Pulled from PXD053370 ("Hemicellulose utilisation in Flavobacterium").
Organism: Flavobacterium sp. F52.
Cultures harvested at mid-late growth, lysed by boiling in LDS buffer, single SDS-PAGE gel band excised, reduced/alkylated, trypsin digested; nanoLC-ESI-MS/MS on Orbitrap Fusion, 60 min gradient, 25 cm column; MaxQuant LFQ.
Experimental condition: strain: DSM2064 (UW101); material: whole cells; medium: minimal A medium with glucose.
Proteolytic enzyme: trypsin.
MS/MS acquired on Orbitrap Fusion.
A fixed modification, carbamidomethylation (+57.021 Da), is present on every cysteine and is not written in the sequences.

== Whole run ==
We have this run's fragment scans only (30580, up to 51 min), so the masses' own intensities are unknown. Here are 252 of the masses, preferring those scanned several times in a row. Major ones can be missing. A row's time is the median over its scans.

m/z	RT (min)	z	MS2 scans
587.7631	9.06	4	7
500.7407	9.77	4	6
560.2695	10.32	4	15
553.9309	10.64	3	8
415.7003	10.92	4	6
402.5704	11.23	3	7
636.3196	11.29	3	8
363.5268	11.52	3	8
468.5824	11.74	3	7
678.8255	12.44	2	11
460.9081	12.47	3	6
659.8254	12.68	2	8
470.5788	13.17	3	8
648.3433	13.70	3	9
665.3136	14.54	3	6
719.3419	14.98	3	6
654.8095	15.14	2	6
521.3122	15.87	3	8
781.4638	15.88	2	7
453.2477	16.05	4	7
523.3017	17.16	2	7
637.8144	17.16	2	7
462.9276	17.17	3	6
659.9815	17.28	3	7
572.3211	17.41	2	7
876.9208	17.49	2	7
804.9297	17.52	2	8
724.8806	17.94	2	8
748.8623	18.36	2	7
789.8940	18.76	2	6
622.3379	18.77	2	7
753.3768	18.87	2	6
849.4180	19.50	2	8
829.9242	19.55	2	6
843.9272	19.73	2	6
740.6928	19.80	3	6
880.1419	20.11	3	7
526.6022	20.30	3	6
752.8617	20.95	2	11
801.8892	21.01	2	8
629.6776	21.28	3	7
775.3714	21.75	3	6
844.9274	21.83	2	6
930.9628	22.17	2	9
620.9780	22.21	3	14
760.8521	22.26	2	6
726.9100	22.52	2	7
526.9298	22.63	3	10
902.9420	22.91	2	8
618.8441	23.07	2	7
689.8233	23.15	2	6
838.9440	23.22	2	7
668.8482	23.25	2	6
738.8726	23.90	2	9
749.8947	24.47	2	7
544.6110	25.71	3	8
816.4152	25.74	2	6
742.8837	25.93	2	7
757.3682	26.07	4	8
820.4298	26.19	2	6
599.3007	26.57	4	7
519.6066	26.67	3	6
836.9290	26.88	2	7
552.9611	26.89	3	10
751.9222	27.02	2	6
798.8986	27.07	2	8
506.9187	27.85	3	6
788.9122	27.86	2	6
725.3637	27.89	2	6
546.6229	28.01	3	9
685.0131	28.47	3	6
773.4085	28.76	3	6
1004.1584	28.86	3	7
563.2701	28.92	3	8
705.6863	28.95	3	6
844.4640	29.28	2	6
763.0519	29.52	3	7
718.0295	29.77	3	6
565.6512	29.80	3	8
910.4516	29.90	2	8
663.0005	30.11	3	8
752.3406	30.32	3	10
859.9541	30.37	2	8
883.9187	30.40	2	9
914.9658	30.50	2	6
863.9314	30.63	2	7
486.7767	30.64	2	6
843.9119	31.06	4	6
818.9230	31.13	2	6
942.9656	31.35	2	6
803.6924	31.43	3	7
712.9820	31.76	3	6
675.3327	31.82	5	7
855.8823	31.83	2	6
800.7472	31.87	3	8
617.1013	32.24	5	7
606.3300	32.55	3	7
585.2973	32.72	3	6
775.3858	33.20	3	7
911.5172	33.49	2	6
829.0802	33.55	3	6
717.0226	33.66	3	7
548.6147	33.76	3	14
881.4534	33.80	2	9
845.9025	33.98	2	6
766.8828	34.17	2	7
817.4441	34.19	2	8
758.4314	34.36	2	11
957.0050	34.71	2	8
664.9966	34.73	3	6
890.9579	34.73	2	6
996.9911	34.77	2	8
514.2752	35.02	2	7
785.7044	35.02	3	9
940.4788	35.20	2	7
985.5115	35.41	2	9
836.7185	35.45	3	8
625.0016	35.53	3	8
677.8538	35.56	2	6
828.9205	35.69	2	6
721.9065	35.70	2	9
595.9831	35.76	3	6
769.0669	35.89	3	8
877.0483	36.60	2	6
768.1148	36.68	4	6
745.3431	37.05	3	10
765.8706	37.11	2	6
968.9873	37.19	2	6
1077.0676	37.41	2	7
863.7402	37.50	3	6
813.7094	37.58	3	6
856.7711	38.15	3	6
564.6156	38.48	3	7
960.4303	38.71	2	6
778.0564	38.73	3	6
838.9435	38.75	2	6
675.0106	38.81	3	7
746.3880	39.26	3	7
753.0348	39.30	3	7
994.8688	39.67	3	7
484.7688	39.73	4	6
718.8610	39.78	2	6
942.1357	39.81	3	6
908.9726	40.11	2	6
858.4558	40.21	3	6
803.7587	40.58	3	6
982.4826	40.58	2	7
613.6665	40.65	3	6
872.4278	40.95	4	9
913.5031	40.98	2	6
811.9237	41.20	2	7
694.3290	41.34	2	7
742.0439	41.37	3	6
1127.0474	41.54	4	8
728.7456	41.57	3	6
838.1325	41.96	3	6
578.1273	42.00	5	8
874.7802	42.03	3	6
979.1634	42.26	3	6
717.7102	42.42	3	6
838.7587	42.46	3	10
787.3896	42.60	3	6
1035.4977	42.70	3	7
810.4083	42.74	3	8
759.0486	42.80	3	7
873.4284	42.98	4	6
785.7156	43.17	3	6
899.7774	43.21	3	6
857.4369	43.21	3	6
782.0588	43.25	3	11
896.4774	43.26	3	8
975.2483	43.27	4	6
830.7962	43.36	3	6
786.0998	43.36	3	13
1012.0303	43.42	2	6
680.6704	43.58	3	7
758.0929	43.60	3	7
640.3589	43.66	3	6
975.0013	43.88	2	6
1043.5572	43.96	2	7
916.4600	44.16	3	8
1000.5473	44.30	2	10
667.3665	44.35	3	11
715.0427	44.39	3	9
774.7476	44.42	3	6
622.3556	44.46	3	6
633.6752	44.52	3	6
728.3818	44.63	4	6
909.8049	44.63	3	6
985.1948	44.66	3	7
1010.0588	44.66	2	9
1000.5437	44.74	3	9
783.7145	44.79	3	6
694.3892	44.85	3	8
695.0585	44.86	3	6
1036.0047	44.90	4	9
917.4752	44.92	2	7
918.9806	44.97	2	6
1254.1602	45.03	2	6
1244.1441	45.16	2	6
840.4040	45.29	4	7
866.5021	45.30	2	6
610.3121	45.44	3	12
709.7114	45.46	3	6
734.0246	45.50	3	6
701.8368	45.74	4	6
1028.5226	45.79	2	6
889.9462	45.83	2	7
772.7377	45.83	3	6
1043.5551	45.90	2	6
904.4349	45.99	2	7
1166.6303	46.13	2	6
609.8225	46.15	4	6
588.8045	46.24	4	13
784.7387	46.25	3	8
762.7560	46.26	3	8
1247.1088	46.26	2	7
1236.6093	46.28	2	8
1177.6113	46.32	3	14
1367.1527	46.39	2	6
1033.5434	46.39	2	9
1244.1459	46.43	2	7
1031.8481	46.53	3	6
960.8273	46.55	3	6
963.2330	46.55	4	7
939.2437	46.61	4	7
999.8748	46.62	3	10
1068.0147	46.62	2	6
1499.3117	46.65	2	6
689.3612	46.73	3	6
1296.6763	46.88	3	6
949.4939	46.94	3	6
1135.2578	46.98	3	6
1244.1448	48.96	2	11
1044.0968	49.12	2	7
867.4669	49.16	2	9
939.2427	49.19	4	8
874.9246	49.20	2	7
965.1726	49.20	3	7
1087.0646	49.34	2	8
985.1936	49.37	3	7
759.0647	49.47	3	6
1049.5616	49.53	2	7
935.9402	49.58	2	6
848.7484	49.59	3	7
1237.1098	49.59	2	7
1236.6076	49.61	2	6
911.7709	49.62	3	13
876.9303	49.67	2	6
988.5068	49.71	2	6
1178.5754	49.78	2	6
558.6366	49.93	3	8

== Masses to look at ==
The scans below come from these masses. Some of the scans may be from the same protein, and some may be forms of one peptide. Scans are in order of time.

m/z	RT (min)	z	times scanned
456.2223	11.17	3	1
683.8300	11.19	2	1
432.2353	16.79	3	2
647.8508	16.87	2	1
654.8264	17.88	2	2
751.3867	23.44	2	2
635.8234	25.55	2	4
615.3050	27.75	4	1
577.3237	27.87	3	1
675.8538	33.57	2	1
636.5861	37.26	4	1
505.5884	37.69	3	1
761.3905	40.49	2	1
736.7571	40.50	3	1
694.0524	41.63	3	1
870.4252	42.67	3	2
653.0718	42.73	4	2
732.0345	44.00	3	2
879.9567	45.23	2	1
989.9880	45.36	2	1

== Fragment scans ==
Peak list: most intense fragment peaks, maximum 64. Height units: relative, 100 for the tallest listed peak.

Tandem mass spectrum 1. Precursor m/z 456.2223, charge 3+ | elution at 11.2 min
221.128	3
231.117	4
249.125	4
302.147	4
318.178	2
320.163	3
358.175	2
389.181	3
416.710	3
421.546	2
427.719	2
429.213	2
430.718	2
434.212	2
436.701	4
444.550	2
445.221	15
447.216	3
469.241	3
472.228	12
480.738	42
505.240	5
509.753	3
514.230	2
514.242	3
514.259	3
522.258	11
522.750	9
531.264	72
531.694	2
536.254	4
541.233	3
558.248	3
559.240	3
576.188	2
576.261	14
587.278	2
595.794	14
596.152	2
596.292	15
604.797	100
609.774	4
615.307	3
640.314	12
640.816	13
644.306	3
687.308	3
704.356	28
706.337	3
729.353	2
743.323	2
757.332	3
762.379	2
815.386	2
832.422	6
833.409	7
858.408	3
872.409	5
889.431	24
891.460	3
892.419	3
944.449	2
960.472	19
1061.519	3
ID: SAFTAGQKEENGK
Confidence: secure
Lower-ranked matches: none close
Fragment ions:
y11++	604.797
y10++	531.264
y9++	480.738
y6	704.356
y8	889.431
y9	960.472
y8++	445.221
y11-H2O++ isotope	596.292
y5	576.261
y11-H2O++	595.794
y12++ isotope	640.816
y12++	640.314
y9-NH3++	472.228
y10-H2O++	522.258
y10-NH3++	522.750
y8-NH3	872.409
int(FT)	249.125
y4	447.216
y5-NH3	559.240
int(FT-CO)	221.128
y5-H2O	558.248
y7++	416.710
b4-H2O	389.181
y10	1061.519
y3	318.178
y7-NH3	815.386

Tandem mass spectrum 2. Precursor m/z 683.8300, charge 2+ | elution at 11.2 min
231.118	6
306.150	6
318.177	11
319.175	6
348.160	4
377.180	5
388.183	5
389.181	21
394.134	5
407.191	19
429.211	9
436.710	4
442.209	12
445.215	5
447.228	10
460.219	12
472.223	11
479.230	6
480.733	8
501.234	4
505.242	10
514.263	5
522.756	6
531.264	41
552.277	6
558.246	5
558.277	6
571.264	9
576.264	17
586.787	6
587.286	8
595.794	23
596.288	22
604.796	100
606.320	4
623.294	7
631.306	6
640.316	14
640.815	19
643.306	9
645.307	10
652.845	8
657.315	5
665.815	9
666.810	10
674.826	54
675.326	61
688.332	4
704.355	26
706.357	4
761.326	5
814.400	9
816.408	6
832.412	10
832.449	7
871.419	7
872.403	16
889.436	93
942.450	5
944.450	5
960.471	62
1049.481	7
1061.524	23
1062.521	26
Same neutral mass as scan 1, in a different charge state and at about the same time. Shared peaks include that scan's y8, y8++, y9, y9++, y10, y10++, y11++ and y12++.
ID: SAFTAGQKEENGK
Confidence: secure
Lower-ranked matches: none close
Fragment ions:
y11++	604.796
y8	889.436
y9	960.471
prec-NH3++	675.326
prec-H2O++	674.826
y10++	531.264
y6	704.355
y10 isotope	1062.521
y10	1061.524
y11-H2O++	595.794
y11-NH3++	596.288
b4-H2O	389.181
y12++ isotope	640.815
b4	407.191
y5	576.264
y8-NH3	872.403
y12++	640.316
b5-H2O	460.219
y3	318.177
y9-NH3++	472.223
b7-H2O	645.307
y7	832.412
y7-H2O	814.400
y4-H2O	429.211
y9++	480.733
y8-H2O	871.419
b10	1049.481
y10-NH3++	522.756
y12-H2O++	631.306
y5-H2O	558.246
y9-H2O	942.450
int(FTAG)	377.180
y8++	445.215
y8-NH3++	436.710

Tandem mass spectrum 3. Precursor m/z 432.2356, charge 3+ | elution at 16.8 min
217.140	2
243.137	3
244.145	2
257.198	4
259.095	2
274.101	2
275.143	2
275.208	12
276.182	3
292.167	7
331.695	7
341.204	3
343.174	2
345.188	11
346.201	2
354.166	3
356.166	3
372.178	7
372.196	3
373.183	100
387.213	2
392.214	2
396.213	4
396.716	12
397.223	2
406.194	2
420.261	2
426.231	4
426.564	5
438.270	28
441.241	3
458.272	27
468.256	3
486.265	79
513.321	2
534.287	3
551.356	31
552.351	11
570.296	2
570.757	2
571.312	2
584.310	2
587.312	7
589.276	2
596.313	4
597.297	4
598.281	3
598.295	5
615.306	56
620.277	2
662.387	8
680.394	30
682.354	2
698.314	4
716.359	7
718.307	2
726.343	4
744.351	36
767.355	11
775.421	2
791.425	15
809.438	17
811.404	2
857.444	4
ID: RSEIEELYKK
Confidence: secure
Lower-ranked matches: none close
Fragment ions:
b3	373.183
b4	486.265
b5	615.306
b6	744.351
y4	551.356
y5	680.394
y3	438.270
a4	458.272
y6	809.438
y6-H2O	791.425
y6-NH3++	396.716
y2	275.208
a3	345.188
y5-H2O	662.387
int(YK)	292.167
a6	716.359
a5	587.312
y5-H2O++	331.695
int(EIE)	372.178
prec-NH3+++	426.564
b6-H2O	726.343
y6-H2O++	396.213
b7	857.444
prec-H2O+++	426.231
b5-H2O	597.297
y2-H2O	257.198
b5-NH3	598.281
y4++	276.182
b4-H2O	468.256
int(EIE-H2O)	354.166
y3-H2O	420.261
b2	244.145
int(ELY)	406.194

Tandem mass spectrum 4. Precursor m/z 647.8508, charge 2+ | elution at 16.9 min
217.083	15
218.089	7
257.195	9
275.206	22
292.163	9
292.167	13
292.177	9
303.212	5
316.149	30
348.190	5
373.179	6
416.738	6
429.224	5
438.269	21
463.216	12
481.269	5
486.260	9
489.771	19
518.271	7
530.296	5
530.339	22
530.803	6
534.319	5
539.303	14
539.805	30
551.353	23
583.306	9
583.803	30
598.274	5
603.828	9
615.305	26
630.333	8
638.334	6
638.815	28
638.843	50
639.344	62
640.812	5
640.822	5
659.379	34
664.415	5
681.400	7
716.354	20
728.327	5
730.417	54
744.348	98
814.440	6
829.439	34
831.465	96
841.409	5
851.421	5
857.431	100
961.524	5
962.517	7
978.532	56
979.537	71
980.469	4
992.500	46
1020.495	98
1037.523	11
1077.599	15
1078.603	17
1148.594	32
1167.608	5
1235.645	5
The same neutral mass as scan 3, at another charge and at about the same time. The peaks in common include scan 3's b3, b4, b5, b6, b7, y2, y3 and y4.
ID: RSEIEELYKK
Confidence: secure
Lower-ranked matches: none close
Fragment ions:
b7	857.431
b6	744.348
b8	1020.495
prec-H2O++ isotope	639.344
prec-H2O++	638.843
a8	992.500
a7	829.439
b9	1148.594
b5	615.305
y4	551.353
y2	275.206
y3	438.269
a6	716.354
y2-H2O	257.195
b4	486.260
int(YK)	292.163
b3	373.179
b7++	429.224
b5-NH3	598.274
Probably mixed in: SEVFTAEQVKR (2+), giving b2 217.083, y2 303.212, b3 316.149, b4 463.216, y4 530.339, y5 659.379, y6 730.417, y7 831.465, y8 978.532, y9 1077.599

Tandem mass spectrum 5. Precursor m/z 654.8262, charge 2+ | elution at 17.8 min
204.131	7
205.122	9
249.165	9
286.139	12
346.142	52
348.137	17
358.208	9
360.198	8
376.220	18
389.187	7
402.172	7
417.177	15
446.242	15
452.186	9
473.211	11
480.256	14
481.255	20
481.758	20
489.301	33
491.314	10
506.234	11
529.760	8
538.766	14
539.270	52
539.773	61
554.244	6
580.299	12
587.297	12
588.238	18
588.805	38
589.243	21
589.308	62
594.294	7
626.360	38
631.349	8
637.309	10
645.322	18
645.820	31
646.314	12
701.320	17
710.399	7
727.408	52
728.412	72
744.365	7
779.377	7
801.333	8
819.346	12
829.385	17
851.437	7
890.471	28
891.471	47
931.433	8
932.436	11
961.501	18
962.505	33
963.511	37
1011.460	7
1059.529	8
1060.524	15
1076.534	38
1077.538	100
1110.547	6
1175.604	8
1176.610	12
ID: not identified
Several fragments fit a peptide of similar m/z: MVDAYTHIQTK (2+), giving b3 346.142, y3 376.220, b4 417.177, y4 489.301, y5 626.360, y6 727.408, y7 890.471, b8 931.433, y9 1076.534, y10 1175.604

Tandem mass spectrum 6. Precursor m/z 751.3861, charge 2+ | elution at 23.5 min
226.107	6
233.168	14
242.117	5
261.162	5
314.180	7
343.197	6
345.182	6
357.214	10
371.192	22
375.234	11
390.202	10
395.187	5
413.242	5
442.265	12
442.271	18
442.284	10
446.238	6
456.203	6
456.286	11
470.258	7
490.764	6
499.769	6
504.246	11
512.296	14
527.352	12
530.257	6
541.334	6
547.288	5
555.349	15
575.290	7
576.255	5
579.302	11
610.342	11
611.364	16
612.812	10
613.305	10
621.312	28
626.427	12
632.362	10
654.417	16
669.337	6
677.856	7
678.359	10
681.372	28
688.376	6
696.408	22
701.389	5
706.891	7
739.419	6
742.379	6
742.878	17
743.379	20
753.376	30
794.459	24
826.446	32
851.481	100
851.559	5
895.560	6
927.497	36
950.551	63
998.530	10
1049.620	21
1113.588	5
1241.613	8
ID: FLENATSQVHSLR
Confidence: secure
Lower-ranked matches: none close
Protein: Outer membrane receptor proteins, mostly Fe transport (SAMN02927916_0448, A0ABY0L898, Flavobacterium anhuiense)
Fragment ions:
y8	927.497
y7	826.446
y11++	621.312
prec-NH3++ isotope	743.379
prec-NH3++	742.878
y5	611.364
a2	233.168
y4	512.296
y3	375.234
b4	504.246
y12++ isotope	678.359
y11-NH3++	612.812
b3	390.202
y9	998.530
y11	1241.613
b5	575.290
y12++	677.856
prec-H2O++	742.379
y6	739.419
y9-H2O++	490.764
y9++	499.769
y12-NH3++	669.337
b2	261.162
a5	547.288

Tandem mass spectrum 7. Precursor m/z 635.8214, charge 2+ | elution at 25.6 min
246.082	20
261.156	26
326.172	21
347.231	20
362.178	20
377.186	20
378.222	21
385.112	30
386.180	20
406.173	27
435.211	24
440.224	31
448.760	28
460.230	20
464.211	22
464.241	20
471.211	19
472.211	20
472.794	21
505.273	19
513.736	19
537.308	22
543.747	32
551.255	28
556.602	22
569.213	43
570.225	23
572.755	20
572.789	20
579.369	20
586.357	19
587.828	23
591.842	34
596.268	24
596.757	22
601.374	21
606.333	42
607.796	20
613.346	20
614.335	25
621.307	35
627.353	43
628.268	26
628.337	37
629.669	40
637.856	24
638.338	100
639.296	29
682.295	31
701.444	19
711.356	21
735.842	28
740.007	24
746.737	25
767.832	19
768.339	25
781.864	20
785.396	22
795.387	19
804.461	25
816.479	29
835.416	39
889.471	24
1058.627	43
ID: HGQMDLEITVK
Confidence: probable
Lower-ranked matches: none close
Protein: Histidine biosynthesis bifunctional protein HisB (hisB, A0ABY0LNE9, Flavobacterium anhuiense)
Fragment ions:
b5	569.213
b6	682.295
b7++	406.173
y3	347.231

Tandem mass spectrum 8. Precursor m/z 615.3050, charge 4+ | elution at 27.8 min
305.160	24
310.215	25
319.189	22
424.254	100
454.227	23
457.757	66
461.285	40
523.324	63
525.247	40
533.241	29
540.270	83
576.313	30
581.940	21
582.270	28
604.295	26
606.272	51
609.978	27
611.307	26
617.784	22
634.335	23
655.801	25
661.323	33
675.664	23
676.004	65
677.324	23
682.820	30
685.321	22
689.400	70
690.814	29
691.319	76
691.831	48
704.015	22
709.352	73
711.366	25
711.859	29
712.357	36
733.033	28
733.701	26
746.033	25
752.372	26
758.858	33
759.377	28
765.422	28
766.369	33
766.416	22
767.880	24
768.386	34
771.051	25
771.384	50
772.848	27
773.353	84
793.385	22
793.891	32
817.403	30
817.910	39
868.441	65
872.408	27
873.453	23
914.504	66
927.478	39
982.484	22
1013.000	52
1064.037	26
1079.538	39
ID: FGGATGNFNAHHVAYPQIDWKK
Confidence: secure
Lower-ranked matches: none close
Fragment ions:
b14++	691.319
y18+++	709.352
y5	689.400
y7++	457.757
y7	914.504
y17++	1013.000
b12++	606.272
y21+++ isotope	771.384
y3	461.285
y15++	927.478
b14-NH3++	682.820
y4	576.313
y19+++	733.033
b15++	772.848
b13++	655.801
y21+++	771.051
int(PQID)	454.227
y17+++	675.664

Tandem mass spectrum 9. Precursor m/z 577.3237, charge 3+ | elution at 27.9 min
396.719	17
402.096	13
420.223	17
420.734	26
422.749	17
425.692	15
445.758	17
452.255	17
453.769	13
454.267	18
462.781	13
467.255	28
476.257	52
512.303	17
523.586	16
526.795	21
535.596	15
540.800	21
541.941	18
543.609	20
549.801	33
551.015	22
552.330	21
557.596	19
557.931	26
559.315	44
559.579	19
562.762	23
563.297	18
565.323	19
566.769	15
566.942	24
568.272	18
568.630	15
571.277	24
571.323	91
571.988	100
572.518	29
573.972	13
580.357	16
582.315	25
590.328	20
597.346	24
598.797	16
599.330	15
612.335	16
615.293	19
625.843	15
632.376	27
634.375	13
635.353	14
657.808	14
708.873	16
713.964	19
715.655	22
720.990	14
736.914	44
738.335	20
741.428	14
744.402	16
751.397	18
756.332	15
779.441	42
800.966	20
ID: EKLKDHSIFVAFAPK
Confidence: probable
Lower-ranked matches: none close
Protein: Peptidoglycan glycosyltransferase (NU08_1054, A0A444W3R6, Flavobacterium anhuiense)
Fragment ions:
prec-H2O+++	571.323
y13++	736.914
y7	779.441
b9++	549.801
b8-H2O++	467.255
y6	632.376
b9-H2O++	540.800
y14++	800.966
b10-H2O++	590.328
b6	751.397
b10++	599.330
b11-H2O++	625.843

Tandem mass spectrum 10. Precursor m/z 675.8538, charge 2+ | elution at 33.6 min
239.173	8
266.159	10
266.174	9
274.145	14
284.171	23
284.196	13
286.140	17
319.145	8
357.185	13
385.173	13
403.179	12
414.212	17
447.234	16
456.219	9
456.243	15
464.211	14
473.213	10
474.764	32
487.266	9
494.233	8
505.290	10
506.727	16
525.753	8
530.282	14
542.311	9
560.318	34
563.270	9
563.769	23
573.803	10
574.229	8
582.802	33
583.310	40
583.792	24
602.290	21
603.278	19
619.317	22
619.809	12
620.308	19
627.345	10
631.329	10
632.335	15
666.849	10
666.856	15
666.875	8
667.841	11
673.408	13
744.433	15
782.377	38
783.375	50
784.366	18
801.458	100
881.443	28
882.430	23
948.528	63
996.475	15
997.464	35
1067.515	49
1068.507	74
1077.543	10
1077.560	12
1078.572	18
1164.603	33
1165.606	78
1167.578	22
ID: SVSEFGALLYHK
Confidence: secure
Lower-ranked matches: none close
Fragment ions:
y7	801.458
y8	948.528
y4	560.318
y10++	582.802
y10	1164.603
y8++	474.764
y2	284.171
int(LYH)	414.212
y3	447.234
y6	744.433
y11++	632.335
y9-H2O++	530.282
b3	274.145
b4-H2O	385.173
y5	673.408
y9	1077.560
b4	403.179
prec-H2O++	666.849
y2-H2O	266.159
y10-H2O++	573.803

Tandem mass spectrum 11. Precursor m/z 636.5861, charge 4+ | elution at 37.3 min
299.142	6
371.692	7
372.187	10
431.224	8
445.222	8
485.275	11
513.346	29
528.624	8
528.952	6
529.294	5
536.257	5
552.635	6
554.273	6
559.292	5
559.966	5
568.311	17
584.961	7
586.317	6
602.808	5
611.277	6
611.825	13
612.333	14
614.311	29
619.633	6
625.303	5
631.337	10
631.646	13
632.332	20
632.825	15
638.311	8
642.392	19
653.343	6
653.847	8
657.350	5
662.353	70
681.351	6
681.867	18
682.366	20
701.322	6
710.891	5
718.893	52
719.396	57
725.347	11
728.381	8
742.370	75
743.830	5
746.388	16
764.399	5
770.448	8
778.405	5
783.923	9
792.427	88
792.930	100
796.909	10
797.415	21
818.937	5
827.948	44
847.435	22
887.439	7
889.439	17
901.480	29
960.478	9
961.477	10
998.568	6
ID: NKELEQFAFITSHDLQEPLRK
Confidence: secure
Lower-ranked matches: none close
Fragment ions:
y13++ isotope	792.930
y13++	792.427
b6	742.370
y11++	662.353
y12++ isotope	719.396
y12++	718.893
y14++	827.948
y15++	901.480
b5	614.311
y4	513.346
prec-NH3++++	632.332
y5	642.392
y9++	568.311
b7	889.439
y10++ isotope	612.333
y10++	611.825
b6-NH3	725.347
b4	485.275
b8 isotope	961.477
b3	372.187
y13-NH3++	783.923
b8	960.478
y13+++	528.624
b7++	445.222
y6	770.448
y11-NH3++	653.847
b6++	371.692
b15++	887.439
y11-H2O++	653.343
y8	998.568
b9++	554.273
b5-NH3++	299.142
a5	586.317
y14-H2O++	818.937

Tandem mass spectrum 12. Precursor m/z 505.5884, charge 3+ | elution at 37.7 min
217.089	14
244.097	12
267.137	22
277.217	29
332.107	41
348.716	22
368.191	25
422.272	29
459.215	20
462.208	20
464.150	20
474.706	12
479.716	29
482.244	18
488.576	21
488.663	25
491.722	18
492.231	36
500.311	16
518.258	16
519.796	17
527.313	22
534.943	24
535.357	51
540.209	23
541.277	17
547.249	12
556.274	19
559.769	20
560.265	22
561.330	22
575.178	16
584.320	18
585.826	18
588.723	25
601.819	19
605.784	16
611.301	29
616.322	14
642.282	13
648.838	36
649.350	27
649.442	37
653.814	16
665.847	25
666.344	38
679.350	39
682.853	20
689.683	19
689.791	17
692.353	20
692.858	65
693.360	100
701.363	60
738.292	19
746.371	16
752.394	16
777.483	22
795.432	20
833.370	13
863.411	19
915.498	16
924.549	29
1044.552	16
ID: MSEDQFEILFKK
Confidence: probable
Lower-ranked matches: none close
Fragment ions:
y4	535.357
y10++	648.838
y3	422.272
y7	924.549
y6	777.483
y11++	692.353
y9++	584.320

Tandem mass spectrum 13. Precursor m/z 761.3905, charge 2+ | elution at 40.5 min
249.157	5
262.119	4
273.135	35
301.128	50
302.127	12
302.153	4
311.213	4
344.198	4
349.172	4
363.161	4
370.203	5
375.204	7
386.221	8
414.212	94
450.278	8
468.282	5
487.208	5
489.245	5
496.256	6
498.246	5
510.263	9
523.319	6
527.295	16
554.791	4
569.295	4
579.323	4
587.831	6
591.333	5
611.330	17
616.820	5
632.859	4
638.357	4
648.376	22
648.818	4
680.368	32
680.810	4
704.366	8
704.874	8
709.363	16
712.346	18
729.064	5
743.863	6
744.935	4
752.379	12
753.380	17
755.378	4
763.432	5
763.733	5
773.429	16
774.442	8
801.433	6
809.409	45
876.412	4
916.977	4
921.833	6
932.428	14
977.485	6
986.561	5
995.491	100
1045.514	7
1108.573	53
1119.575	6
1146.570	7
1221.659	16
ID: NWLIWETEFKR
Confidence: secure
Lower-ranked matches: none close
Protein: Histidine biosynthesis bifunctional protein HisB (hisB, A0ABY0LNE9, Flavobacterium anhuiense)
Fragment ions:
y7	995.491
b3	414.212
y8	1108.573
b2	301.128
y6	809.409
a2	273.135
y5	680.368
y9++	611.330
b4	527.295
y9	1221.659
prec-H2O++	752.379
b4-NH3	510.263
y10++ isotope	704.874
a3	386.221
y3	450.278
y10++	704.366
y7-H2O	977.485
y7++	498.246
y7-H2O++	489.245
y4	579.323
y8++	554.791
Probably mixed in: LNFTLGYSYLDSK (2+), giving y3 349.172, b3 375.204, y6 712.346, y8 932.428, y9 1045.514

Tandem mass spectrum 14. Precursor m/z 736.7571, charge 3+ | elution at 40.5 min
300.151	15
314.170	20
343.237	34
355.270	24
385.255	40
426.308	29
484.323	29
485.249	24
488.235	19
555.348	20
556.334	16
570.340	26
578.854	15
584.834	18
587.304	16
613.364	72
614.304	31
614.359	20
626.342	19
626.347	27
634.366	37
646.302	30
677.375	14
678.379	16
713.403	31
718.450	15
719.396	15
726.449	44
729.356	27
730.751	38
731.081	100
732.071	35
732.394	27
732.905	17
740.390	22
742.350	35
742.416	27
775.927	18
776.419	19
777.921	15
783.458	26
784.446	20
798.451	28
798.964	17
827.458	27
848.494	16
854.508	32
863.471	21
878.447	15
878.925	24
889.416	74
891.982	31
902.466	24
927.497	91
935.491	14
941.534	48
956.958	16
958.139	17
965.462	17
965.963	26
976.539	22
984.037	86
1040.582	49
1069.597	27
ID: KLIAEVEKEVQSQLEVLPR
Confidence: secure
Lower-ranked matches: none close
Protein: Histidinol dehydrogenase (hisD, A0ABY0LNH4, Flavobacterium anhuiense)
Fragment ions:
prec-NH3+++	731.081
y16++	927.497
y17++	984.037
y5	613.364
b9	1040.582
y8	941.534
y6	726.449
y3	385.255
prec-H2O+++	730.751
b11++	634.366
y7	854.508
y12++	713.403
y15++	891.982
y4	484.323
b4	426.308
b14++	798.451
y14++	827.458
y9	1069.597
b10++	570.340
b7	783.458
b3	355.270
b5	555.348
int(IAE)	314.170
y10++	584.834
b13-H2O++	732.905
y13++	777.921

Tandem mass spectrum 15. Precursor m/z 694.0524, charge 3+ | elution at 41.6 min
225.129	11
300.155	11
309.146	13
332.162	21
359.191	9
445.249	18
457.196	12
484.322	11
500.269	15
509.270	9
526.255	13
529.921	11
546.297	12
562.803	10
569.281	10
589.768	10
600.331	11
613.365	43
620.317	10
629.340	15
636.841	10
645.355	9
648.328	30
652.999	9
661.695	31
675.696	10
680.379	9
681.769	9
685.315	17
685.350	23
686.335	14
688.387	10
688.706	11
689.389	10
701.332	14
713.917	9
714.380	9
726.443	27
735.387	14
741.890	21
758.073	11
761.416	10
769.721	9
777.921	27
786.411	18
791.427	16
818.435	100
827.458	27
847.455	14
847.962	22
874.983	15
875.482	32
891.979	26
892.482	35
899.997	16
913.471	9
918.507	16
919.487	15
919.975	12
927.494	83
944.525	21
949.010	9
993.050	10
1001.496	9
Compared with scan 14, this peptide measures about 128.11 Da lighter. Recurring here: that scan's y4, y5, y6, y13++, y14++, y15++ and y16++.
ID: LIAEVEKEVQSQLEVLPR
Confidence: probable
Lower-ranked matches: none close
Protein: Histidinol dehydrogenase (hisD, A0ABY0LNH4, Flavobacterium anhuiense)
Fragment ions:
y16++	927.494
y5	613.365
y15++ isotope	892.482
y14++	827.458
y6	726.443
y13++	777.921
y15++	891.979
b17-H2O++	944.525
int(AEV)	300.155
y4	484.322
prec-NH3+++	688.387

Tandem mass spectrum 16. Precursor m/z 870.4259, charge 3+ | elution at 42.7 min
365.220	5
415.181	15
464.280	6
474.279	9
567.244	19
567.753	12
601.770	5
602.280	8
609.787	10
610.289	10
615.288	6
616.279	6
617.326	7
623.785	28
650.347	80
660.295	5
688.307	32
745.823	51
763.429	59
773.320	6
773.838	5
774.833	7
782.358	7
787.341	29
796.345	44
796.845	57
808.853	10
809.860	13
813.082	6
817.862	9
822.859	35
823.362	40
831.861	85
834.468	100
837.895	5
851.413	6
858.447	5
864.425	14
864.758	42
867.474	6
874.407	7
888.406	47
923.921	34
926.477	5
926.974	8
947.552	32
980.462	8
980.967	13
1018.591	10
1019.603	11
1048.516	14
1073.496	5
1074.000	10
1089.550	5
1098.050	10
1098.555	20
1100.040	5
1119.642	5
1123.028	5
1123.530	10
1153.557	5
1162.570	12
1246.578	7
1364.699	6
ID: GDLEVDEHHTIEDTAIALGEVFAK
Confidence: secure
Lower-ranked matches: none close
Protein: Histidine biosynthesis bifunctional protein HisB (hisB, A0ABY0LNE9, Flavobacterium anhuiense)
Fragment ions:
y8	834.468
b15++	831.861
y6	650.347
y7	763.429
b14++ isotope	796.845
b13++	745.823
b16++	888.406
b14++	796.345
prec-NH3+++	864.758
b15-H2O++ isotope	823.362
b15-H2O++	822.859
b17++	923.921
y9	947.552
b12++	688.307
b14-H2O++	787.341
b11++	623.785
y20++ isotope	1098.555
b10++	567.244
b4	415.181
prec-H2O+++	864.425
y19++	1048.516
b18++ isotope	980.967
y21++	1162.570
y10 isotope	1019.603
b21++ isotope	1123.530
b20++ isotope	1074.000
y10	1018.591
y20++	1098.050
y9++	474.279
b18++	980.462
y17++ isotope	926.974
y23+++	851.413
y4	464.280
y3	365.220
b21++	1123.028
y17++	926.477
b20++	1073.496
y11	1119.642
y21-H2O++	1153.557

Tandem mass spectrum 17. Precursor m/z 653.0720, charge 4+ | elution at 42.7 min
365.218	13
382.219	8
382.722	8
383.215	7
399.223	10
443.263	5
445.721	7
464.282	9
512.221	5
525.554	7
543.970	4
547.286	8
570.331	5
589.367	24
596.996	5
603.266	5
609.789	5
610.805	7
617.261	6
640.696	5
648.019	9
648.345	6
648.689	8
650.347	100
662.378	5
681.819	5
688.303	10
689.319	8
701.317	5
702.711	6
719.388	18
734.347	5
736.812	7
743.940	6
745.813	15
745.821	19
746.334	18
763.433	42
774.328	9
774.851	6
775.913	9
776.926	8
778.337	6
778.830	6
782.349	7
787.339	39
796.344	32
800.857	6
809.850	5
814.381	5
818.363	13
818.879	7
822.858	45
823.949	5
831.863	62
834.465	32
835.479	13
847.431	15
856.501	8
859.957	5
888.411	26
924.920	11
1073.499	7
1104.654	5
Same neutral mass as scan 16, in a different charge state and at about the same time. The peaks in common include scan 16's b15++, b16++, b20++, y3, y4, y6, y7 and y8.
ID: GDLEVDEHHTIEDTAIALGEVFAK
Confidence: probable
Lower-ranked matches: none close
Protein: Histidine biosynthesis bifunctional protein HisB (hisB, A0ABY0LNE9, Flavobacterium anhuiense)
Fragment ions:
y6	650.347
b15++	831.863
b15-H2O++	822.858
y7	763.433
b14-H2O++	787.339
y8	834.465
b14++	796.344
b16++	888.411
b13++	745.821
y3	365.218
b12++	688.303
int(LGEV)	399.223
y4	464.282
y7++	382.219
b20++	1073.499
b13-H2O++	736.812

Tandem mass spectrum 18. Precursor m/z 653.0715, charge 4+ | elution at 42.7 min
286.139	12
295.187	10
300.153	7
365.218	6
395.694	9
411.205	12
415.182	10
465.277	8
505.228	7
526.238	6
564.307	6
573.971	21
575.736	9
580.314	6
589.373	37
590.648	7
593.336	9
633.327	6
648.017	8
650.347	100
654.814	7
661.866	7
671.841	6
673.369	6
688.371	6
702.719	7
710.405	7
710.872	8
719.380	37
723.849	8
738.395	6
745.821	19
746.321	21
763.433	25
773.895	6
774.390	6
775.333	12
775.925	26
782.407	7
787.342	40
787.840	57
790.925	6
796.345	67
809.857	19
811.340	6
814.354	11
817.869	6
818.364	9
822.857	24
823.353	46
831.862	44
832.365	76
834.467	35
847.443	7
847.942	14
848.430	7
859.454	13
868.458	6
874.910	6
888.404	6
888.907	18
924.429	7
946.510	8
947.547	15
Same neutral mass as scan 16, in a different charge state and at about the same time. The peaks in common include that scan's b14++, b15++, b16++, y3, y6, y7, y8 and y9.
ID: GDLEVDEHHTIEDTAIALGEVFAK
Confidence: probable
Lower-ranked matches: none close
Protein: Histidine biosynthesis bifunctional protein HisB (hisB, A0ABY0LNE9, Flavobacterium anhuiense)
Fragment ions:
y6	650.347
b15++ isotope	832.365
b14++	796.345
b14-H2O++ isotope	787.840
b15-H2O++ isotope	823.353
b15++	831.862
b14-H2O++	787.342
y8	834.467
y7	763.433
b15-H2O++	822.857
b13++ isotope	746.321
b13++	745.821
y9	947.547
b3	286.139
b4	415.182
y9-H2O++	465.277
int(LGE)	300.153
y3	365.218
y6-NH3	633.327
b16++	888.404

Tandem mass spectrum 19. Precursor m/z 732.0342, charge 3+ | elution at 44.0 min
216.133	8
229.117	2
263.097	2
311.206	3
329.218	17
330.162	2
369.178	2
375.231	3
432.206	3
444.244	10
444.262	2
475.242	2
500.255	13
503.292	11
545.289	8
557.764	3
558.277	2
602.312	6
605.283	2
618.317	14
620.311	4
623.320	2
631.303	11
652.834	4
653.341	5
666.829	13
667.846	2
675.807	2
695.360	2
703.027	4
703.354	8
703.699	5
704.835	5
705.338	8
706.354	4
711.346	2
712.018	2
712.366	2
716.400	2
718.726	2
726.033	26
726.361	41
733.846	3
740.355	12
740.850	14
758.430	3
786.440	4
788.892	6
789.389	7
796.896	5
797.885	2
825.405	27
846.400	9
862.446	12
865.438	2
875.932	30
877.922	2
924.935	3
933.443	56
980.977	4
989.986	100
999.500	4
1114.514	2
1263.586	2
ID: SKIDTGIAFFDHMLDQISR
Confidence: secure
Lower-ranked matches: none close
Protein: Histidine biosynthesis bifunctional protein HisB (hisB, A0ABY0LNE9, Flavobacterium anhuiense)
Fragment ions:
y17++	989.986
y16++	933.443
prec-NH3+++	726.361
y15++	875.932
y14++	825.405
prec-H2O+++	726.033
b3	329.218
y5	618.317
y12++ isotope	740.850
y8++	500.255
b12++	666.829
y7	862.446
y12++	740.355
y4	503.292
y10++	631.303
b4	444.244
b15++	846.400
b2	216.133
y11++ isotope	705.338
b5	545.289
b14++ isotope	789.389
b6	602.312
b14++	788.892
y11++	704.835
y13++	796.896
y18+++	703.027
b8	786.440
y8	999.500
y17-H2O++	980.977
y9++	557.764
b3-H2O	311.206
y16-NH3++	924.935
y3	375.231
y9	1114.514
int(ID)	229.117

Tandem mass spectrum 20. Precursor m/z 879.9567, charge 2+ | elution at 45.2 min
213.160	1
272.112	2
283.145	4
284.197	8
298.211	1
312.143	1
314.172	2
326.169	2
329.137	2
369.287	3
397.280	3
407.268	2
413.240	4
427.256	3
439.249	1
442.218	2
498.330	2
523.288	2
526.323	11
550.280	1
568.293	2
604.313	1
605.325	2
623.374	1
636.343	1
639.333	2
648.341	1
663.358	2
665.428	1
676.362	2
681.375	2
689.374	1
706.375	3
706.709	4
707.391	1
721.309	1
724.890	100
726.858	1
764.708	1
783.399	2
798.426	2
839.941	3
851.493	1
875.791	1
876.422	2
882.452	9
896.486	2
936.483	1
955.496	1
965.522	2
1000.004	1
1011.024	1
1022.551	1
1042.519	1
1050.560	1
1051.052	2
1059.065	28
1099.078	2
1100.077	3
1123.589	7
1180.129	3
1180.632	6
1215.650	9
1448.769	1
ID: YFPPVISGLFDVYNK
Confidence: secure
Lower-ranked matches: none close
Protein: Peptidoglycan glycosyltransferase (NU08_1054, A0A444W3R6, Flavobacterium anhuiense)
Fragment ions:
y13++	724.890
a2	283.145
y14++	798.426
int(PPVI)	407.268
y12++	676.362
y4	523.288
int(VI)	213.160
y9	1042.519
y13	1448.769
b5	604.313
y8	955.496

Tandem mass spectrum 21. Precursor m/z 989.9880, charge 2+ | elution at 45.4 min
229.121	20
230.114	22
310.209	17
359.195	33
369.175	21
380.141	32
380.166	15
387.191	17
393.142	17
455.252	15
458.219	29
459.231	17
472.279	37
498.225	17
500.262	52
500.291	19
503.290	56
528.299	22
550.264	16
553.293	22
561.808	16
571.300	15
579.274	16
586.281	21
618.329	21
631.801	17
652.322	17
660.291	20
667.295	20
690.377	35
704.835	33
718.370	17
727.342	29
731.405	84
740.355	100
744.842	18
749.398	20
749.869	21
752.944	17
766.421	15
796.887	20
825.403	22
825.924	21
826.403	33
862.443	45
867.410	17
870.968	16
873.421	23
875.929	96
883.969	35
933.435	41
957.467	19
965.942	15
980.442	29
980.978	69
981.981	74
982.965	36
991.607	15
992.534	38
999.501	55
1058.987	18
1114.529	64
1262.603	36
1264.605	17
Relative to scan 19, the neutral mass is about 215.12 Da lighter. The peaks in common include that scan's y8, y9, y11++, y12++, y13++, y14++, y15++ and y16++. Moved by the same mass: scan 19's b4 to 229.121 (b2 here), b6 to 387.191 (b4 here).
ID: IDTGIAFFDHMLDQISR
Confidence: secure
Lower-ranked matches: none close
Protein: Histidine biosynthesis bifunctional protein HisB (hisB, A0ABY0LNE9, Flavobacterium anhuiense)
Fragment ions:
y12++	740.355
y15++	875.929
y6	731.405
prec-H2O++	980.978
y9	1114.529
y4	503.290
y8	999.501
b5	500.262
y7	862.443
y16++	933.435
a7	690.377
y11++	704.835
b6-H2O	553.293
y14++	825.403
b4-H2O	369.175
y5	618.329
b2	229.121
y13++	796.887
b4	387.191
b7	718.370
y15-NH3++	867.410
b10-H2O++	550.264
b6	571.300

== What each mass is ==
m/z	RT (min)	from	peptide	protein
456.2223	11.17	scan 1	SAFTAGQKEENGK	-
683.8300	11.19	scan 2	SAFTAGQKEENGK	-
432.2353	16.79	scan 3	RSEIEELYKK	-
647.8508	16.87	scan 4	RSEIEELYKK	-
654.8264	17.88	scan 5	not assigned	-
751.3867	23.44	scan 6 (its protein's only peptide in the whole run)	FLENATSQVHSLR	Outer membrane receptor proteins, mostly Fe transport (A0ABY0L898) (rests on one peptide)
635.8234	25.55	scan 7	HGQMDLEITVK	hisB
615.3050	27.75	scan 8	FGGATGNFNAHHVAYPQIDWKK	-
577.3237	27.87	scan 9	EKLKDHSIFVAFAPK	Peptidoglycan glycosyltransferase (A0A444W3R6)
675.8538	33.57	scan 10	SVSEFGALLYHK	-
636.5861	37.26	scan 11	NKELEQFAFITSHDLQEPLRK	-
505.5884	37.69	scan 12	MSEDQFEILFKK	-
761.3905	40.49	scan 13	NWLIWETEFKR	hisB
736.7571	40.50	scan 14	KLIAEVEKEVQSQLEVLPR	hisD
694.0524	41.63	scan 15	LIAEVEKEVQSQLEVLPR	hisD
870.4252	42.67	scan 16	GDLEVDEHHTIEDTAIALGEVFAK	hisB
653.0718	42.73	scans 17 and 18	GDLEVDEHHTIEDTAIALGEVFAK	hisB
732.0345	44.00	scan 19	SKIDTGIAFFDHMLDQISR	hisB
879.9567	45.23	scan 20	YFPPVISGLFDVYNK	Peptidoglycan glycosyltransferase (A0A444W3R6)
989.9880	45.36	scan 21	IDTGIAFFDHMLDQISR	hisB

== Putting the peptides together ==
- Scans 7, 13, 16, 17, 18, 19 and 21: 5 peptides of Histidine biosynthesis bifunctional protein HisB (hisB, A0ABY0LNE9, Flavobacterium anhuiense). These scans cover residues 213-266 and 298-308 of its 378 residues.
- Scans 9 and 20: 2 peptides of Peptidoglycan glycosyltransferase (NU08_1054, A0A444W3R6, Flavobacterium anhuiense). These scans cover residues 475-489 and 520-534 of its 641 residues.
- Scans 14 and 15: 2 peptides of Histidinol dehydrogenase (hisD, A0ABY0LNH4, Flavobacterium anhuiense). These scans cover residues 272-290 of its 427 residues.